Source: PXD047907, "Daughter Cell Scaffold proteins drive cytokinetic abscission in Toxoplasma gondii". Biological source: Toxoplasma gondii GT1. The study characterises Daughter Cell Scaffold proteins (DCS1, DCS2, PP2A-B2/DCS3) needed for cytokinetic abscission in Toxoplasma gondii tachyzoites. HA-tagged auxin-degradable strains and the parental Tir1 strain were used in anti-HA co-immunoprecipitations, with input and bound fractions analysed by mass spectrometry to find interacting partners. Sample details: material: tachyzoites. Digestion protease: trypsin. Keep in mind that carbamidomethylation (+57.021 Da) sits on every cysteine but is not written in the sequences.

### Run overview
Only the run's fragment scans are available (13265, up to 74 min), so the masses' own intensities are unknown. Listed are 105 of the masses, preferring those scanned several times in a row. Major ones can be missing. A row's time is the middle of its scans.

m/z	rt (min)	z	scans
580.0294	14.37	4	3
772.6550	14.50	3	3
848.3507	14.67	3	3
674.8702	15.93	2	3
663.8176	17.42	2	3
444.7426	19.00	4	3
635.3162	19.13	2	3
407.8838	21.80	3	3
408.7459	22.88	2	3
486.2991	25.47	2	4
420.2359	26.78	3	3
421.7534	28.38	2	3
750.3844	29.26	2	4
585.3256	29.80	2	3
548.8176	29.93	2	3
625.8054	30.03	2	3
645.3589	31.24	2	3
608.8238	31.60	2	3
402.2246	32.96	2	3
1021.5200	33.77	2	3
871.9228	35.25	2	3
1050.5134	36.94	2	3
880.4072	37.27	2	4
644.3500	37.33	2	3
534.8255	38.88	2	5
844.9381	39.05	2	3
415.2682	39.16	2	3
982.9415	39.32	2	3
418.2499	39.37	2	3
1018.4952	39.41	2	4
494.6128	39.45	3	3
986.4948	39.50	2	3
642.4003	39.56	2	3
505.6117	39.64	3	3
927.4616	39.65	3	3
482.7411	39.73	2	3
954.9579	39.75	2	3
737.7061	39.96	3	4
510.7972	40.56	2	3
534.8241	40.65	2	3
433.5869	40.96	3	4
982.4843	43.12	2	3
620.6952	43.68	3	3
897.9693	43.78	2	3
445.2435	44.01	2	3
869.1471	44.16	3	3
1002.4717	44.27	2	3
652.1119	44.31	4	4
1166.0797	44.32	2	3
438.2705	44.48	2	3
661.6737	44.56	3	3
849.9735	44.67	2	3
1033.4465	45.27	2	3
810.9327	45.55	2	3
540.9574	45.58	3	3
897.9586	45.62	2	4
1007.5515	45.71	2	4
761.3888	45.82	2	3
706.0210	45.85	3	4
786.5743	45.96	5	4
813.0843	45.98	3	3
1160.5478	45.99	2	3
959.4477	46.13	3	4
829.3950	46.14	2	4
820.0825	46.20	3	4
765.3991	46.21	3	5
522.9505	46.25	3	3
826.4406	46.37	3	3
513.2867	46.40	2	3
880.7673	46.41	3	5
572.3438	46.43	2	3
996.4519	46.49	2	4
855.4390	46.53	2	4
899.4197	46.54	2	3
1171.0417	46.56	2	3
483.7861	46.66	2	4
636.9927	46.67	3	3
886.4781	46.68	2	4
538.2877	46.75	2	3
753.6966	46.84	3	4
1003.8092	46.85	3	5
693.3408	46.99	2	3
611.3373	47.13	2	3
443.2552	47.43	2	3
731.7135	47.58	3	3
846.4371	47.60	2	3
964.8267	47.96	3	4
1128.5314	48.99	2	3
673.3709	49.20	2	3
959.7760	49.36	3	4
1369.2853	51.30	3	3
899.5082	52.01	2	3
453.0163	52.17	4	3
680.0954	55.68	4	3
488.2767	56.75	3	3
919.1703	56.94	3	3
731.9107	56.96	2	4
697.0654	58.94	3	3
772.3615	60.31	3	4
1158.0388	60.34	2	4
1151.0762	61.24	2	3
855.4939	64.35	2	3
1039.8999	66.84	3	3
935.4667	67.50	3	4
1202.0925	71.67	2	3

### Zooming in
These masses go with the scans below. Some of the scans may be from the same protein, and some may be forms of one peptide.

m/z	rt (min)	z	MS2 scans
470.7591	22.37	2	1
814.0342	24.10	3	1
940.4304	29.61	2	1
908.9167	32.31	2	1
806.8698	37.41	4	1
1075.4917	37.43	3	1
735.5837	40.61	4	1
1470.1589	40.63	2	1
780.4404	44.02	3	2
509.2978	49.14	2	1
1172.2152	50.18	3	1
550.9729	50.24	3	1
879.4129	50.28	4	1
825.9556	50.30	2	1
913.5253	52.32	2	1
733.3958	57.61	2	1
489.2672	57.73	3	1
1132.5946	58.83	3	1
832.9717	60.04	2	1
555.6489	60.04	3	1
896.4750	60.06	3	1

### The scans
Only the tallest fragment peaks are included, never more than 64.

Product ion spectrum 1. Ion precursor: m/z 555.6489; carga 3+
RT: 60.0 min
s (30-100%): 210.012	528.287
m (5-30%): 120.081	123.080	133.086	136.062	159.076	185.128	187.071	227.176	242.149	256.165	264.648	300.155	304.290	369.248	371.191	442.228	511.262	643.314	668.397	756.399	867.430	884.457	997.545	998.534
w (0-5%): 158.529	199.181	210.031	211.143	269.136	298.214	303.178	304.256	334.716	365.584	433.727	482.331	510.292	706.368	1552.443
Proposed peptides:
* DALAALLLQLDPQQR [99%]
Protein: AP2 domain transcription factor AP2X-7 (TGGT1_214840, S7UQH1)
What each peak is:
528.287: y4+
643.314: y5+
756.399: y6+
187.071: b2+
884.457: y7+
264.648: y4++
159.076: a2+
997.545: y8+
256.165: ALA internal
442.228: b5+
300.155: b3+
668.397: b7+
242.149: LQ internal
867.430: y7-NH3+
185.128: AL internal
369.248: LAAL internal
371.191: b4+
511.262: y4-NH3+
227.176: LL internal
298.214: ALL internal
303.178: y2+
433.727: y7-H2O++
199.181: LL-CO internal

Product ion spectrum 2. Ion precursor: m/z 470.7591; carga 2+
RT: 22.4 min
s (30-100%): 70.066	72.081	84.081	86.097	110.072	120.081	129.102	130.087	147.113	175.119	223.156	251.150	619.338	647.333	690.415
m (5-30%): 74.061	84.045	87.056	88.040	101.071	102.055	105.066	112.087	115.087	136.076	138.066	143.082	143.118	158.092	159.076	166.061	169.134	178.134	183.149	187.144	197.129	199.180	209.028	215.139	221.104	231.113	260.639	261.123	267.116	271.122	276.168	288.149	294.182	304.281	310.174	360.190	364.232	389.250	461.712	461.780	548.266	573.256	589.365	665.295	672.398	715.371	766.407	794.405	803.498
Proposed peptides:
* MRPYVFK [90%]
Protein: Small ribosomal subunit protein uS2 (Q8MPF7)
What each peak is:
70.066: P immonium
120.081: F immonium
129.102: y1-H2O+
72.081: V immonium
84.081: K-NH3 immonium
147.113: y1+
647.333: b5+
619.338: a5+
130.087: y1-NH3+
548.266: b4+
294.182: y2+
136.076: Y immonium
766.407: a6+
271.122: b2-NH3+
288.149: b2+
794.405: b6+
112.087: R-NH3 immonium
360.190: PYV internal

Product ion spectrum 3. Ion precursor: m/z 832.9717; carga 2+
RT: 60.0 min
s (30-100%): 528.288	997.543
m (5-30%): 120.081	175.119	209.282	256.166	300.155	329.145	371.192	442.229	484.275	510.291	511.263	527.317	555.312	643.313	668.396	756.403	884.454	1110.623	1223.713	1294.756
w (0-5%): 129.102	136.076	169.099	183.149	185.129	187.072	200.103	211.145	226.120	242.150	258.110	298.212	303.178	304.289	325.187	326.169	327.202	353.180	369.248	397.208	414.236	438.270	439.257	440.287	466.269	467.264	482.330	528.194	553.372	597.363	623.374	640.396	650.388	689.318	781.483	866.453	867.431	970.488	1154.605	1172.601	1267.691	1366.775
Same neutral mass as scan 1, at another charge and at about the same time. The peaks in common include scan 1's b5+, b7+, y2+, y4+, y5+, y6+, y7+ and y8+.
Proposed peptides:
* DALAALLLQLDPQQR [99%]
Protein: AP2 domain transcription factor AP2X-7 (TGGT1_214840, S7UQH1)
What each peak is:
528.288: y4+
997.543: y8+
442.229: b5+
884.454: y7+
555.312: b6+
1110.623: y9+
643.313: y5+
371.192: b4+
756.403: y6+
668.396: b7+
300.155: b3+
1223.713: y10+
1294.756: y11+
175.119: y1+
256.166: ALA internal
511.263: y4-NH3+
527.317: a6+
867.431: y7-NH3+
781.483: b8+
185.129: AL internal
187.072: b2+
369.248: LAAL internal
303.178: y2+
414.236: a5+
327.202: ALAA internal
866.453: y7-H2O+
353.180: b4-H2O+
226.120: PQ internal
650.388: b7-H2O+
298.212: ALL internal
242.150: LQ internal
326.169: LDP internal

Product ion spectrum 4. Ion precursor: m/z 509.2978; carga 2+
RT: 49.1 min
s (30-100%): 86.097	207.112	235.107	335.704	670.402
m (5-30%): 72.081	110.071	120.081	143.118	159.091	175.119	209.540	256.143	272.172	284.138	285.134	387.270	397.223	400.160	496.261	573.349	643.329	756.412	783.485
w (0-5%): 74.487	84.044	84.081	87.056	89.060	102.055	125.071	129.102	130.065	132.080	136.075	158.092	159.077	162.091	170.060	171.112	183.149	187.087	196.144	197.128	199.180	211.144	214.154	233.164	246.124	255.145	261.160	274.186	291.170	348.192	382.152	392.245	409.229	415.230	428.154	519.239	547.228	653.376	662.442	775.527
Proposed peptides:
* SFLPWLVR [99%]
Protein: RNA helicase (UPF2 interacting domain) protein (TGGT1_291820, S7W417)
What each peak is:
670.402: y5+
207.112: a2+
86.097: L/I immonium
235.107: b2+
335.704: y5++
120.081: F immonium
159.091: W immonium
783.485: y6+
573.349: y4+
175.119: y1+
387.270: y3+
72.081: V immonium
284.138: PW internal
397.223: LPW internal
256.143: PW-CO internal
653.376: y5-NH3+
233.164: FL-CO internal
183.149: LP-CO internal
348.192: b3+
211.144: LP internal
274.186: y2+
261.160: FL internal
392.245: y6++
158.092: y1-NH3+

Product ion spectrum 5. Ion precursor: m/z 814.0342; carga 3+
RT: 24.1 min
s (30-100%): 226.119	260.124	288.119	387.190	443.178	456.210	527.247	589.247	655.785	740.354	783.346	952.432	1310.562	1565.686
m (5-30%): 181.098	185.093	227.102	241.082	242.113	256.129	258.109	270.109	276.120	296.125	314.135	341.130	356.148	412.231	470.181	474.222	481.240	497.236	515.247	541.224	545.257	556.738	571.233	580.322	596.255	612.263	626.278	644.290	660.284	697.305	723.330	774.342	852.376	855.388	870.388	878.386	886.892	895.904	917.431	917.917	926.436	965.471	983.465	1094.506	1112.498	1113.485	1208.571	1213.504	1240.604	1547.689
Proposed peptides:
* EGAKEEPELEKPEENAAPSEEQ [99%]
Protein: AP2 domain transcription factor AP2X-7 (TGGT1_214840, S7UQH1)
What each peak is:
589.247: y5+
387.190: KEE internal
443.178: PSEE internal
1112.498: b10+
644.290: b6+
258.109: b3+
926.436: b17++
256.129: APS internal
314.135: b6-NH3++
571.233: y5-H2O+
626.278: b6-H2O+
983.465: b9+
917.917: b17-NH3++
1094.506: b10-H2O+
497.236: b5-H2O+
356.148: EEP internal
660.284: y6+
612.263: PEENAA internal
855.388: b15++
870.388: b8+
541.224: PEENA internal
1240.604: b11+
276.120: y2+
852.376: b8-H2O+
917.431: b17-H2O++
723.330: b7-H2O+
185.093: b4-NH3++
515.247: b5+
965.471: b9-H2O+

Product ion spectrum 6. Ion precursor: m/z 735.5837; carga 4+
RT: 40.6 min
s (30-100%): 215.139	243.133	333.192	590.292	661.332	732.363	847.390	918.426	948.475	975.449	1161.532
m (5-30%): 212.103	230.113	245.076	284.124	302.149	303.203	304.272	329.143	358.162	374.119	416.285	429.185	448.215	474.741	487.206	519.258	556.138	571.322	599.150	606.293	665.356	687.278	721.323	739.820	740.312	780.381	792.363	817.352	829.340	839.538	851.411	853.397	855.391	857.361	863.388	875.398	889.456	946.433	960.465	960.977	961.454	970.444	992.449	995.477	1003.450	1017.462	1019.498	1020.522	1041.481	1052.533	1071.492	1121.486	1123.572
Proposed peptides:
* LEDEEAAPHTAQADATQWGADAAAADWK [99%]
Protein: Small ribosomal subunit protein uS2 (Q8MPF7)
What each peak is:
975.449: y10+
215.139: a2+
333.192: y2+
847.390: y8+
1161.532: y11+
243.133: b2+
590.292: y5+
661.332: y6+
732.363: y7+
918.426: y9+
519.258: y4+
448.215: y3+
329.143: ADAA internal
687.278: b6+
358.162: b3+
245.076: ED internal
374.119: EDE internal
606.293: PHTAQA internal
739.820: b14++
230.113: TQ internal
740.312: b7-H2O+
487.206: b4+
992.449: b9+
817.352: b16-NH3++
212.103: TQ-H2O internal
Likely co-fragmented peptide: TLPGSKDADADLAPADTFLER (3+), giving y5+ 665.356, y6+ 780.381, y8+ 948.475, b11+ 1071.492

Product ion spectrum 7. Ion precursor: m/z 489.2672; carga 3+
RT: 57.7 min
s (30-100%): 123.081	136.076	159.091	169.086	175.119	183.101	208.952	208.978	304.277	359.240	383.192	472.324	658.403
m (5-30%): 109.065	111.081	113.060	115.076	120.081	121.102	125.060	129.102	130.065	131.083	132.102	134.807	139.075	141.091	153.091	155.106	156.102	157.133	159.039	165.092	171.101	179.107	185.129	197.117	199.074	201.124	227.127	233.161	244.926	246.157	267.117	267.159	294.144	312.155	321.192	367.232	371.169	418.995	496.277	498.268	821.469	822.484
Proposed peptides:
* ESIALMYWLLAR [99%]
Protein: Small ribosomal subunit protein uS2 (Q8MPF7)
What each peak is:
472.324: y4+
159.091: W immonium
359.240: y3+
136.076: Y immonium
658.403: y5+
383.192: b4-H2O+
175.119: y1+
821.469: y6+
185.129: IA internal
312.155: b3-H2O+
496.277: b5-H2O+
321.192: y5-NH3++
157.133: IA-CO internal
246.157: y2+
201.124: SI internal
199.074: b2-H2O+

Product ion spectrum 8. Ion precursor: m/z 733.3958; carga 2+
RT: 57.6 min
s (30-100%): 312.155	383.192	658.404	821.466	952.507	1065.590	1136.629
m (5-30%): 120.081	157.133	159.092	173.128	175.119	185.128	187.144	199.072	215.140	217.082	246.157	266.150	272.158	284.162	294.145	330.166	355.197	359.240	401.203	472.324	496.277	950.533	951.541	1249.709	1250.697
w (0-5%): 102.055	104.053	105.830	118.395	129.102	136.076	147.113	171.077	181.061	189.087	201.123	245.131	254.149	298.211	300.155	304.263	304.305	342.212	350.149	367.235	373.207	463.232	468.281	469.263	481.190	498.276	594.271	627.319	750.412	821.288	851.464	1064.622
Same neutral mass as scan 7, in a different charge state and at about the same time. Recurring here: that scan's y1+, y2+, y3+, y4+, y5+ and y6+.
Proposed peptides:
* ESIALMYWLLAR [99%]
Protein: Small ribosomal subunit protein uS2 (Q8MPF7)
What each peak is:
952.507: y7+
821.466: y6+
1065.590: y8+
1136.629: y9+
312.155: b3-H2O+
658.404: y5+
383.192: b4-H2O+
401.203: b4+
199.072: b2-H2O+
472.324: y4+
175.119: y1+
217.082: b2+
330.166: b3+
496.277: b5-H2O+
246.157: y2+
359.240: y3+
185.128: IA internal
1249.709: y10+
272.158: SIA internal
157.133: IA-CO internal
173.128: SI-CO internal
159.092: W immonium
201.123: SI internal
102.055: a1+
594.271: LMYW internal
189.087: a2+
627.319: b6-H2O+
350.149: YW internal
463.232: YWL internal
481.190: MYW internal
342.212: y3-NH3+
136.076: Y immonium
245.131: LM internal
298.211: IAL internal
254.149: SIA-H2O internal
373.207: a4+
104.053: M immonium

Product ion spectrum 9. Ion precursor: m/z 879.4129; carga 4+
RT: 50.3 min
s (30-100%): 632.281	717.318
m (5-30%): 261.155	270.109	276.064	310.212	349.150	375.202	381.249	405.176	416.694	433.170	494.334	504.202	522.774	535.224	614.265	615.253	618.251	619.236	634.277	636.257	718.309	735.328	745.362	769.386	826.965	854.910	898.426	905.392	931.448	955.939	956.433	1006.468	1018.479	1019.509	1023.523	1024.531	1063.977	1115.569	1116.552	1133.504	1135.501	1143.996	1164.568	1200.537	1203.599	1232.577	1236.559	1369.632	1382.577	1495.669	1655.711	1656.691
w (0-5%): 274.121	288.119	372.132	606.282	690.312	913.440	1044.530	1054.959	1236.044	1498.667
Proposed peptides:
* ESAYANVPVIALCDTDSPLEHVDICIPCNNK [99%]
Protein: Small ribosomal subunit protein uS2 (Q8MPF7)
What each peak is:
632.281: y5+
717.318: b7-H2O+
718.309: b7-NH3+
735.328: b7+
931.448: b9+
1133.504: y9+
615.253: y5-NH3+
1063.977: y18++
1143.996: y19++
905.392: y7+
381.249: PVIA internal
898.426: y15++
310.212: PVI internal
854.910: y14++
1006.468: y17++
1018.479: y8+
1369.632: y11+
1232.577: y10+
433.170: b4-H2O+
1115.569: b11+
1200.537: y20++
504.202: b5-H2O+
745.362: y6+
619.236: b6-NH3+
956.433: y16++ M+1
261.155: y2+
270.109: b3-H2O+
636.257: b6+
494.334: PVIAL internal
375.202: y3+
535.224: y4+
955.939: y16++
276.064: CD internal
349.150: YAN internal
618.251: b6-H2O+
913.440: b9-H2O+
1498.667: y12+
1236.044: y21++
274.121: LC internal
288.119: b3+
372.132: PCN internal
1054.959: y18-H2O++
1044.530: b10+

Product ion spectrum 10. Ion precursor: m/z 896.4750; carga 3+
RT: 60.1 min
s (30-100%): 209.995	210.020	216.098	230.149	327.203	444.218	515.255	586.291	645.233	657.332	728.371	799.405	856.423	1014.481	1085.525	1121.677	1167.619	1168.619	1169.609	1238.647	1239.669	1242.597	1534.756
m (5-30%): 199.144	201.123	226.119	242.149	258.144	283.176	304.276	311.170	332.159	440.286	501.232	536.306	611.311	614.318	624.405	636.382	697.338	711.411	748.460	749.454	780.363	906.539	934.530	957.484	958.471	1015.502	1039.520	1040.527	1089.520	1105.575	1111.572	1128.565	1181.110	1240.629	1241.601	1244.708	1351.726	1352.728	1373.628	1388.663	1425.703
Proposed peptides:
* GASLPPLLDVLWGPSVAGTGAAAAAPGDR [99%]
Protein: AP2 domain transcription factor AP2X-7 (TGGT1_214840, S7UQH1)
What each peak is:
444.218: y4+
657.332: y7+
856.423: y10+
1085.525: y13+
515.255: y5+
728.371: y8+
586.291: y6+
1014.481: y12+
799.405: y9+
216.098: b3+
536.306: PPLLD internal
749.454: b8+
311.170: b4-H2O+
258.144: SVA internal
1425.703: y17+
1244.708: b12-H2O+
957.484: y11+
226.119: APG internal
636.382: b7+

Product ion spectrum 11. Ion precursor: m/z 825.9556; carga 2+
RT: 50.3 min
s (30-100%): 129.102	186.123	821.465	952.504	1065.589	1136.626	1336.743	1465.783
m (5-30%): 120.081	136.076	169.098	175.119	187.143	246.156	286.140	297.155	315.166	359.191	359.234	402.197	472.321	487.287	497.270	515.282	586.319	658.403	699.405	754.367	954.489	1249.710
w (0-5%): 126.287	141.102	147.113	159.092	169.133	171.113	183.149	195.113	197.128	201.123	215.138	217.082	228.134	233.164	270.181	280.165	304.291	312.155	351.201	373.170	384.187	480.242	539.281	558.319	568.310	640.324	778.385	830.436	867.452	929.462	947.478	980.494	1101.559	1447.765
Relative to scan 7, the neutral mass is about 185.12 Da heavier. Shared peaks include scan 7's y1+, y2+, y4+, y5+ and y6+.
Proposed peptides:
* GKESIALMYWLLAR [99%]
Protein: Small ribosomal subunit protein uS2 (Q8MPF7)
What each peak is:
1136.626: y9+
1065.589: y8+
952.504: y7+
1336.743: y11+
1465.783: y12+
821.465: y6+
186.123: b2+
1249.710: y10+
315.166: b3+
297.155: b3-H2O+
658.403: y5+
175.119: y1+
487.287: a5+
402.197: b4+
515.282: b5+
699.405: b7+
586.319: b6+
497.270: b5-H2O+
136.076: Y immonium
472.321: y4+
246.156: y2+
169.098: b2-NH3+
384.187: b4-H2O+
201.123: SI internal
830.436: b8+
568.310: b6-H2O+
1447.765: y12-H2O+
558.319: a6+
217.082: ES internal
159.092: W immonium

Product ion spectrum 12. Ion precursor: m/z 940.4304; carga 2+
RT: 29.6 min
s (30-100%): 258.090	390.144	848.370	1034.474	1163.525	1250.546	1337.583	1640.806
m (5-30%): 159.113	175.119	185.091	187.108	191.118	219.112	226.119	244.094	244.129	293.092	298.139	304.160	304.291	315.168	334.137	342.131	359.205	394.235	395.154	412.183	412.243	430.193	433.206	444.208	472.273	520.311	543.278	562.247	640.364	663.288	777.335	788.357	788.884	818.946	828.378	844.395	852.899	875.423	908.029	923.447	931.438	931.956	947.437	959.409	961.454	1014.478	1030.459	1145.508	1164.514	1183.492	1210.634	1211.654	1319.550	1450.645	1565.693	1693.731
Proposed peptides:
* SVGADLSSESVANTEEER [99%]
Protein: AP2 domain transcription factor AP2X-7 (TGGT1_214840, S7UQH1)
What each peak is:
1337.583: y12+
1250.546: y11+
848.370: y7+
1034.474: y9+
1163.525: y10+
1565.693: y14+
412.183: b5-H2O+
947.437: y8+
777.335: y6+
159.113: a2+
1450.645: y13+
244.129: b3+
175.119: y1+
244.094: GAD internal
187.108: b2+
304.160: y2+
1693.731: y16+
433.206: y3+
226.119: b3-H2O+
430.193: b5+
663.288: y5+
931.438: p-H2O++
562.247: y4+
1319.550: y12-H2O+
1014.478: b11-H2O+
543.278: b6+
315.168: b4+
828.378: b9-H2O+
1145.508: y10-H2O+

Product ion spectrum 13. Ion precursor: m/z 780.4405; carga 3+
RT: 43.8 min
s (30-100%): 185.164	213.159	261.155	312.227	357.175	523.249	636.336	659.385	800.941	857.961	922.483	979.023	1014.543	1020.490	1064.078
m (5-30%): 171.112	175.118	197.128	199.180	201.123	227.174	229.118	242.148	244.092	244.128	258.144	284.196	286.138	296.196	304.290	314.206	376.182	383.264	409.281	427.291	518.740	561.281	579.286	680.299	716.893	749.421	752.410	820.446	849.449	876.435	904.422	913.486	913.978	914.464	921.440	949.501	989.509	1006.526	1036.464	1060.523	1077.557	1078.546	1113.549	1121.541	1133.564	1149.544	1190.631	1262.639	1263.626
Proposed peptides:
* VIVAIENPADVLVISARPYGSR [99%]
Protein: Small ribosomal subunit protein uS2 (Q8MPF7)
What each peak is:
922.483: y17++
800.941: y15++
1014.543: y19++
857.961: y16++
185.164: a2+
213.159: b2+
979.023: y18++
1064.078: y20++
659.385: y12++
312.227: b3+
357.175: IEN internal
383.264: b4+
284.196: IVA internal
913.978: y17-NH3++
913.486: y17-H2O++
561.281: y5-H2O+
201.123: IS internal
989.509: y9-NH3+
175.118: y1+
286.138: ADV internal
752.410: y14++
171.112: VA internal
579.286: y5+
876.435: y8-NH3+
849.449: y16-NH3++
716.893: y13++
244.092: EN internal

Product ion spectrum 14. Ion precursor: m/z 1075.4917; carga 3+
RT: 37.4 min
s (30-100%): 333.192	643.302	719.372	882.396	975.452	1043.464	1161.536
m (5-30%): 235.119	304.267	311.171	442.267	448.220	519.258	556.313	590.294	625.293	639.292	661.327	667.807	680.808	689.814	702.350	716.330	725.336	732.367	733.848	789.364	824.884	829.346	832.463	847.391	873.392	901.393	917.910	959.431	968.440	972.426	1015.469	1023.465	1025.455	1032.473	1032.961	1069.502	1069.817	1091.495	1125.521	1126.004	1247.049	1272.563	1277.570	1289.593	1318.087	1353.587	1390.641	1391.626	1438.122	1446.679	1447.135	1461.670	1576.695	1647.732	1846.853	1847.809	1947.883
Against scan 6, the neutral mass is about 285.15 Da heavier. Recurring here: that scan's y3+, y4+, y5+, y6+, y7+, y8+, y10+ and y11+. Moved by the same mass, divided by the ion's charge: that scan's b3+ to 643.302 (b5+ here), b6+ to 972.426 (b8+ here), b9+ to 1277.570 (b11+ here), b14++ to 882.396 (b16++ here).
Proposed peptides:
* ERLEDEEAAPHTAQADATQWGADAAAADWK [99%]
Protein: Small ribosomal subunit protein uS2 (Q8MPF7)
What each peak is:
1043.464: b9+
333.192: y2+
975.452: y10+
1161.536: y11+
882.396: b16++
643.302: b5+
1069.817: p-NH3+++
789.364: b14++
689.814: b12++
1091.495: y21++
972.426: b8+
732.367: y7+
917.910: b17++
1032.473: b19++
639.292: b11++
1015.469: a9+
590.294: y5+
824.884: b15++
1461.670: y14+
1576.695: y15+
1277.570: b11+
1647.732: y16+
716.330: b13-H2O++
1390.641: y13+
901.393: b7+
448.220: y3+
959.431: b18-H2O++
725.336: b13++
661.327: y6+
519.258: y4+
847.391: y8+
1023.465: b19-H2O++
625.293: b5-H2O+
680.808: b12-H2O++
873.392: b16-H2O++
1289.593: y12+
1438.122: b28-NH3++
1025.455: b9-H2O+
1846.853: y18+
968.440: b18++
1272.563: y12-NH3+
235.119: PH internal
1125.521: b20++
1947.883: y19+
1247.049: b23++
1318.087: b25++
1353.587: b26++

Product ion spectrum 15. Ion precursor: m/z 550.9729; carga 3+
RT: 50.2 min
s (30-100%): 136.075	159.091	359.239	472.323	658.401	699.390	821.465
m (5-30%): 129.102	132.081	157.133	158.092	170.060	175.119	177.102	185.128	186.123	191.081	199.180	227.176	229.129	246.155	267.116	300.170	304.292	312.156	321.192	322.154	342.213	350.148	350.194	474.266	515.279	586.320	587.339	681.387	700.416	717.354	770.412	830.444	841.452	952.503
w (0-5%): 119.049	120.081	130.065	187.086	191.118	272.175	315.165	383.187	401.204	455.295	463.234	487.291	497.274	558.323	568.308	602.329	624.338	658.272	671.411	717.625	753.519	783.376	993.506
The same neutral mass as scan 11, at another charge and at about the same time. The peaks in common include scan 11's b6+, b8+, y1+, y2+, y4+, y5+, y6+ and y7+.
Proposed peptides:
* GKESIALMYWLLAR [99%]
Protein: Small ribosomal subunit protein uS2 (Q8MPF7)
What each peak is:
658.401: y5+
472.323: y4+
821.465: y6+
136.075: Y immonium
359.239: y3+
159.091: W immonium
175.119: y1+
246.155: y2+
952.503: y7+
830.444: b8+
586.320: b6+
321.192: y5-NH3++
350.148: YW internal
186.123: b2+
199.180: LL-CO internal
515.279: b5+
229.129: y2-NH3+
322.154: YW-CO internal
300.170: WL internal
681.387: b7-H2O+
227.176: LL internal
342.213: y3-NH3+
185.128: IA internal
158.092: y1-NH3+
157.133: IA-CO internal
272.175: WL-CO internal
568.308: b6-H2O+
463.234: YWL internal
401.204: ESIA internal
993.506: b9+
315.165: b3+
455.295: y4-NH3+
497.274: b5-H2O+
558.323: a6+

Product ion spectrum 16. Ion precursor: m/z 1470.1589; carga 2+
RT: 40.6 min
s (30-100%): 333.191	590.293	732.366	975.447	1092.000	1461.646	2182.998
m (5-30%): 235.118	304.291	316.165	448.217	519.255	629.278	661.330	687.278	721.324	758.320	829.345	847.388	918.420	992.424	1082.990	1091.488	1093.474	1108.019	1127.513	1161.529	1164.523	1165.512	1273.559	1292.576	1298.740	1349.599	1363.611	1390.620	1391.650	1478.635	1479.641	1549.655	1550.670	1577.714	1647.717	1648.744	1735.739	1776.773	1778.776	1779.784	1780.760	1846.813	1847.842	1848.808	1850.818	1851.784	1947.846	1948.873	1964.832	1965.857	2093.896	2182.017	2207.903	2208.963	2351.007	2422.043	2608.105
Same neutral mass as scan 6, at another charge and at about the same time. The peaks in common include scan 6's y4+, y5+, y6+, y7+, y8+, y9+, y10+ and y11+.
Proposed peptides:
* LEDEEAAPHTAQADATQWGADAAAADWK [99%]
Protein: Small ribosomal subunit protein uS2 (Q8MPF7)
What each peak is:
333.191: y2+
732.366: y7+
1461.646: p-NH3++
975.447: y10+
590.293: y5+
519.255: y4+
1479.641: b14+ M+1
448.217: y3+
1478.635: b14+
1161.529: y11+
661.330: y6+
1779.784: b17+ M+1
1292.576: b12+
1093.474: b10+
235.118: PH internal
1164.523: b11+
847.388: y8+
992.424: b9+
1778.776: b17+
758.320: b7+
1082.990: y21-NH3++
2182.017: y21+
1363.611: b13+
1647.717: y16+
1550.670: b15+ M+1
1947.846: y19+
1549.655: b15+
1390.620: y13+
1846.813: y18+
1091.488: y21++
687.278: b6+
316.165: y2-NH3+
1964.832: b18+
918.420: y9+
2207.903: b21+

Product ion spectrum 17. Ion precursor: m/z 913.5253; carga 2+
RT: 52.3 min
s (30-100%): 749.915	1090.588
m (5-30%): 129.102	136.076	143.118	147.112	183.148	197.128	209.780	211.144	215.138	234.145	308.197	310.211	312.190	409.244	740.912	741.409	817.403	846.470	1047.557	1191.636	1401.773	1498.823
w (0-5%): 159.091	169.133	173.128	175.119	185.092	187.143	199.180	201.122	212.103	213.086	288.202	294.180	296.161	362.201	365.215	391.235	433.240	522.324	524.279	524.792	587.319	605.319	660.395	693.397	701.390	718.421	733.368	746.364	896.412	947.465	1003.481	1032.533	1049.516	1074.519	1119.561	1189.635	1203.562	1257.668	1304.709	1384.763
Proposed peptides:
* ITLPPLTPFGALTAAGASK [99%]
Protein: RNA helicase (UPF2 interacting domain) protein (TGGT1_291820, S7W417)
What each peak is:
749.915: y16++
1090.588: y12+
1401.773: y15+
1498.823: y16+
409.244: TLPP internal
1191.636: y13+
197.128: b2-H2O+
741.409: y16-NH3++
308.197: LPP internal
740.912: y16-H2O++
310.211: b3-H2O+
211.144: LP internal
183.148: LP-CO internal
129.102: y1-H2O+
215.138: b2+
234.145: y2+
846.470: y10+
147.112: y1+
312.190: TLP internal
605.319: y7+
433.240: y5+
187.143: a2+
362.201: y4+
522.324: b5+
701.390: y15++
1304.709: y14+
587.319: y7-H2O+
294.180: TLP-H2O internal

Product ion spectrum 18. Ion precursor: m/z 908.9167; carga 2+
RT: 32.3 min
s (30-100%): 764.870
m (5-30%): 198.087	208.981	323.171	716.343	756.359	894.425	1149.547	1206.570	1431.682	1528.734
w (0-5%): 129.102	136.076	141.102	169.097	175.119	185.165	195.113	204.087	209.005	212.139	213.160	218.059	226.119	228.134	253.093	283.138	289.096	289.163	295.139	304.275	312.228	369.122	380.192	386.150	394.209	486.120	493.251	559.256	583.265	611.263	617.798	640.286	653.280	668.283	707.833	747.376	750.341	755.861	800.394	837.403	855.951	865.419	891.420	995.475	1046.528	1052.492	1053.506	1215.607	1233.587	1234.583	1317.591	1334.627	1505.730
Proposed peptides:
* GCAPPQGPGTGALCGFNR [99%]
Protein: AP2 domain transcription factor AP2X-7 (TGGT1_214840, S7UQH1)
What each peak is:
764.870: y15++
1206.570: y12+
1149.547: y11+
1431.682: y14+
716.343: y14++
894.425: y8+
1528.734: y15+
756.359: y15-NH3++
323.171: PPQ internal
668.283: b7+
175.119: y1+
653.280: y5+
289.096: b3+
755.861: y15-H2O++
218.059: b2+
800.394: y16++
169.097: AP internal
640.286: a7+
1334.627: y13+
226.119: PQ internal
583.265: a6+
380.192: PPQG internal
493.251: y4+
611.263: b6+
837.403: y7+
386.150: b4+
1317.591: y13-NH3+
1052.492: y10+
141.102: AP-CO internal
283.138: PQG internal
289.163: y2+
707.833: y14-NH3++
995.475: y9+
394.209: APPQ internal
195.113: PP internal

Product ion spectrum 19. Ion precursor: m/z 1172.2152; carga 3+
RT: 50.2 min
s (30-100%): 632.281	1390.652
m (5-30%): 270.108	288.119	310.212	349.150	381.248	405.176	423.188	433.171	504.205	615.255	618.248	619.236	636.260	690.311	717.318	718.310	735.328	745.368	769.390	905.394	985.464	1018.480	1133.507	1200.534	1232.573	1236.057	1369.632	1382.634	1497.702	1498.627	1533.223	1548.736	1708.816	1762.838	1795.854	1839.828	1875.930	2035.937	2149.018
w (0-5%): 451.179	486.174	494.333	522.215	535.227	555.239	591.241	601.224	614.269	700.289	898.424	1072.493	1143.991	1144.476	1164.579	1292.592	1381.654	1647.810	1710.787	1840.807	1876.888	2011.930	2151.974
The same neutral mass as scan 9, at another charge and at about the same time. The peaks in common include scan 9's y8+, y9+, y10+, y11+, y15++, y19++, y20++ and y21++.
Proposed peptides:
* ESAYANVPVIALCDTDSPLEHVDICIPCNNK [99%]
Protein: Small ribosomal subunit protein uS2 (Q8MPF7)
What each peak is:
632.281: y5+
1390.652: y24++
717.318: b7-H2O+
735.328: b7+
905.394: y7+
615.255: y5-NH3+
1133.507: y9+
433.171: b4-H2O+
504.205: b5-H2O+
381.248: PVIA internal
1018.480: y8+
1369.632: y11+
1795.854: y15+
1708.816: y14+
270.108: b3-H2O+
288.119: b3+
619.236: b6-NH3+
1236.057: y21++
349.150: YAN internal
745.368: y6+
310.212: PVI internal
636.260: b6+
1200.534: y20++
1232.573: y10+
618.248: b6-H2O+
423.188: a4+
1292.592: y22++
1143.991: y19++
486.174: PCNN internal
2011.930: y17+
1381.654: y24-H2O++
535.227: y4+
494.333: PVIAL internal
522.215: b5+
898.424: y15++
451.179: b4+

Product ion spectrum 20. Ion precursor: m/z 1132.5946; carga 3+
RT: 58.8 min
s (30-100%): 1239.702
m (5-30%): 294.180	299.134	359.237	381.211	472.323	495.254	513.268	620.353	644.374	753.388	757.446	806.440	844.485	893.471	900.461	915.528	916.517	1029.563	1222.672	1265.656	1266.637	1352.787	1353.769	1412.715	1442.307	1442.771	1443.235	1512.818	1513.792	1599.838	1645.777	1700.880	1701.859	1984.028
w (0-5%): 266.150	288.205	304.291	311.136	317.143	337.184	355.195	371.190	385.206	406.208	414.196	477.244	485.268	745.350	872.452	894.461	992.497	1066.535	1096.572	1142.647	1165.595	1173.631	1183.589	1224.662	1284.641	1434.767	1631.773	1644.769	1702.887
Proposed peptides:
* SASAPVPPVSPGFAFPSVTSCLPLNASIGDIALR [99%]
Protein: histone acetyltransferase (TGGT1_243440, A0A125YI36)
What each peak is:
1239.702: y12+
844.485: y8+
644.374: y6+
1029.563: y10+
1412.715: b15+
472.323: y4+
495.254: b6-H2O+
1352.787: y13+
806.440: b9+
513.268: b6+
915.528: y9+
1700.880: y16+
893.471: b10+
1512.818: y14+
1265.656: b14+
1599.838: y15+
620.353: y12++
1984.028: y19+
381.211: PPVS internal
299.134: b4-H2O+
359.237: y3+
757.446: y7+
294.180: y5++
1222.672: y12-NH3+
317.143: b4+
1142.647: y11+
485.268: a6+
288.205: y2+
414.196: b5+
385.206: PSVT internal
355.195: SAPV internal

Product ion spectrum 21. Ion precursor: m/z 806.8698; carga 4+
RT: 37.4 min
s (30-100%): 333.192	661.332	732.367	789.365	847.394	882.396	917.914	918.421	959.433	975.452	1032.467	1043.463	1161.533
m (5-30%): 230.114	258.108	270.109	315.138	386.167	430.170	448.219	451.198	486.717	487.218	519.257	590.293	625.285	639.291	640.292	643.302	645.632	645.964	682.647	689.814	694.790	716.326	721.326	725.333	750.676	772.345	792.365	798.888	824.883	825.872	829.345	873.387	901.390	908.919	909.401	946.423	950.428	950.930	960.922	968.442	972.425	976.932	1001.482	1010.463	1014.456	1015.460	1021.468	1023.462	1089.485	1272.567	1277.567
Same neutral mass as scan 14, at another charge and at about the same time. Shared peaks include scan 14's y3+, y4+, y5+, y6+, y7+, y8+, y10+ and y11+.
Proposed peptides:
* ERLEDEEAAPHTAQADATQWGADAAAADWK [99%]
Protein: Small ribosomal subunit protein uS2 (Q8MPF7)
What each peak is:
975.452: y10+
918.421: b17++ M+1
882.396: b16++
1043.463: b9+
1161.533: y11+
1032.467: b19++
917.914: b17++
959.433: b18-H2O++
847.394: y8+
333.192: y2+
661.332: y6+
789.365: b14++
732.367: y7+
590.293: y5+
824.883: b15++
1023.462: b19-H2O++
968.442: b18++
643.302: b5+
519.257: y4+
448.219: y3+
901.390: b7+
972.425: b8+
645.964: b18+++
725.333: b13++
873.387: b16-H2O++
689.814: b12++
1277.567: b11+
430.170: WGAD internal
716.326: b13-H2O++
772.345: b6+
1272.567: y12-NH3+
750.676: b20+++
230.114: TQ internal
639.291: b11++
386.167: AQAD internal
258.108: ADA internal
451.198: b7++
909.401: b17-NH3++
486.717: b8++

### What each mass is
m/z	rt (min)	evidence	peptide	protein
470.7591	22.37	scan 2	MRPYVFK	Small ribosomal subunit protein uS2 (Q8MPF7)
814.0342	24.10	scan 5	EGAKEEPELEKPEENAAPSEEQ	AP2 domain transcription factor AP2X-7 (S7UQH1)
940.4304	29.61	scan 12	SVGADLSSESVANTEEER	AP2 domain transcription factor AP2X-7 (S7UQH1)
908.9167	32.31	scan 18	GCAPPQGPGTGALCGFNR	AP2 domain transcription factor AP2X-7 (S7UQH1)
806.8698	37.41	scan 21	ERLEDEEAAPHTAQADATQWGADAAAADWK	Small ribosomal subunit protein uS2 (Q8MPF7)
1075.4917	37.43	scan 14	ERLEDEEAAPHTAQADATQWGADAAAADWK	Small ribosomal subunit protein uS2 (Q8MPF7)
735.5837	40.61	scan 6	LEDEEAAPHTAQADATQWGADAAAADWK	Small ribosomal subunit protein uS2 (Q8MPF7)
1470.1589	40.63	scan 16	LEDEEAAPHTAQADATQWGADAAAADWK	Small ribosomal subunit protein uS2 (Q8MPF7)
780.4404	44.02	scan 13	VIVAIENPADVLVISARPYGSR	Small ribosomal subunit protein uS2 (Q8MPF7)
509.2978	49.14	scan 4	SFLPWLVR	RNA helicase (UPF2 interacting domain) protein (S7W417)
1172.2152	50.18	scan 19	ESAYANVPVIALCDTDSPLEHVDICIPCNNK	Small ribosomal subunit protein uS2 (Q8MPF7)
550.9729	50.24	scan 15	GKESIALMYWLLAR	Small ribosomal subunit protein uS2 (Q8MPF7)
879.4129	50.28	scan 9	ESAYANVPVIALCDTDSPLEHVDICIPCNNK	Small ribosomal subunit protein uS2 (Q8MPF7)
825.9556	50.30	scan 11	GKESIALMYWLLAR	Small ribosomal subunit protein uS2 (Q8MPF7)
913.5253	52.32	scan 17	ITLPPLTPFGALTAAGASK	RNA helicase (UPF2 interacting domain) protein (S7W417)
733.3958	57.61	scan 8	ESIALMYWLLAR	Small ribosomal subunit protein uS2 (Q8MPF7)
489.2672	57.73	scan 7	ESIALMYWLLAR	Small ribosomal subunit protein uS2 (Q8MPF7)
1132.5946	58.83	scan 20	SASAPVPPVSPGFAFPSVTSCLPLNASIGDIALR	histone acetyltransferase (A0A125YI36)
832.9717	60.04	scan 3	DALAALLLQLDPQQR	AP2 domain transcription factor AP2X-7 (S7UQH1)
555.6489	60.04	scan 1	DALAALLLQLDPQQR	AP2 domain transcription factor AP2X-7 (S7UQH1)
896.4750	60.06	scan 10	GASLPPLLDVLWGPSVAGTGAAAAAPGDR	AP2 domain transcription factor AP2X-7 (S7UQH1)

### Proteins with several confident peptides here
- Scans 1, 3, 5, 10, 12 and 18: 5 peptides of AP2 domain transcription factor AP2X-7 (TGGT1_214840, S7UQH1). These scans cover residues 31-48, 1046-1074, 1168-1185, 1658-1672 and 1848-1869 of its 1869 residues.
- Scans 2, 6, 7, 8, 9, 11, 13, 14, 15, 16, 19 and 21: 7 peptides of Small ribosomal subunit protein uS2 (Q8MPF7). These scans cover residues 35-41, 65-86, 137-181 and 216-245 of its 287 residues.
- Scans 4 and 17: 2 peptides of RNA helicase (UPF2 interacting domain) protein (TGGT1_291820, S7W417). These scans cover residues 406-413 and 1214-1232 of its 1539 residues.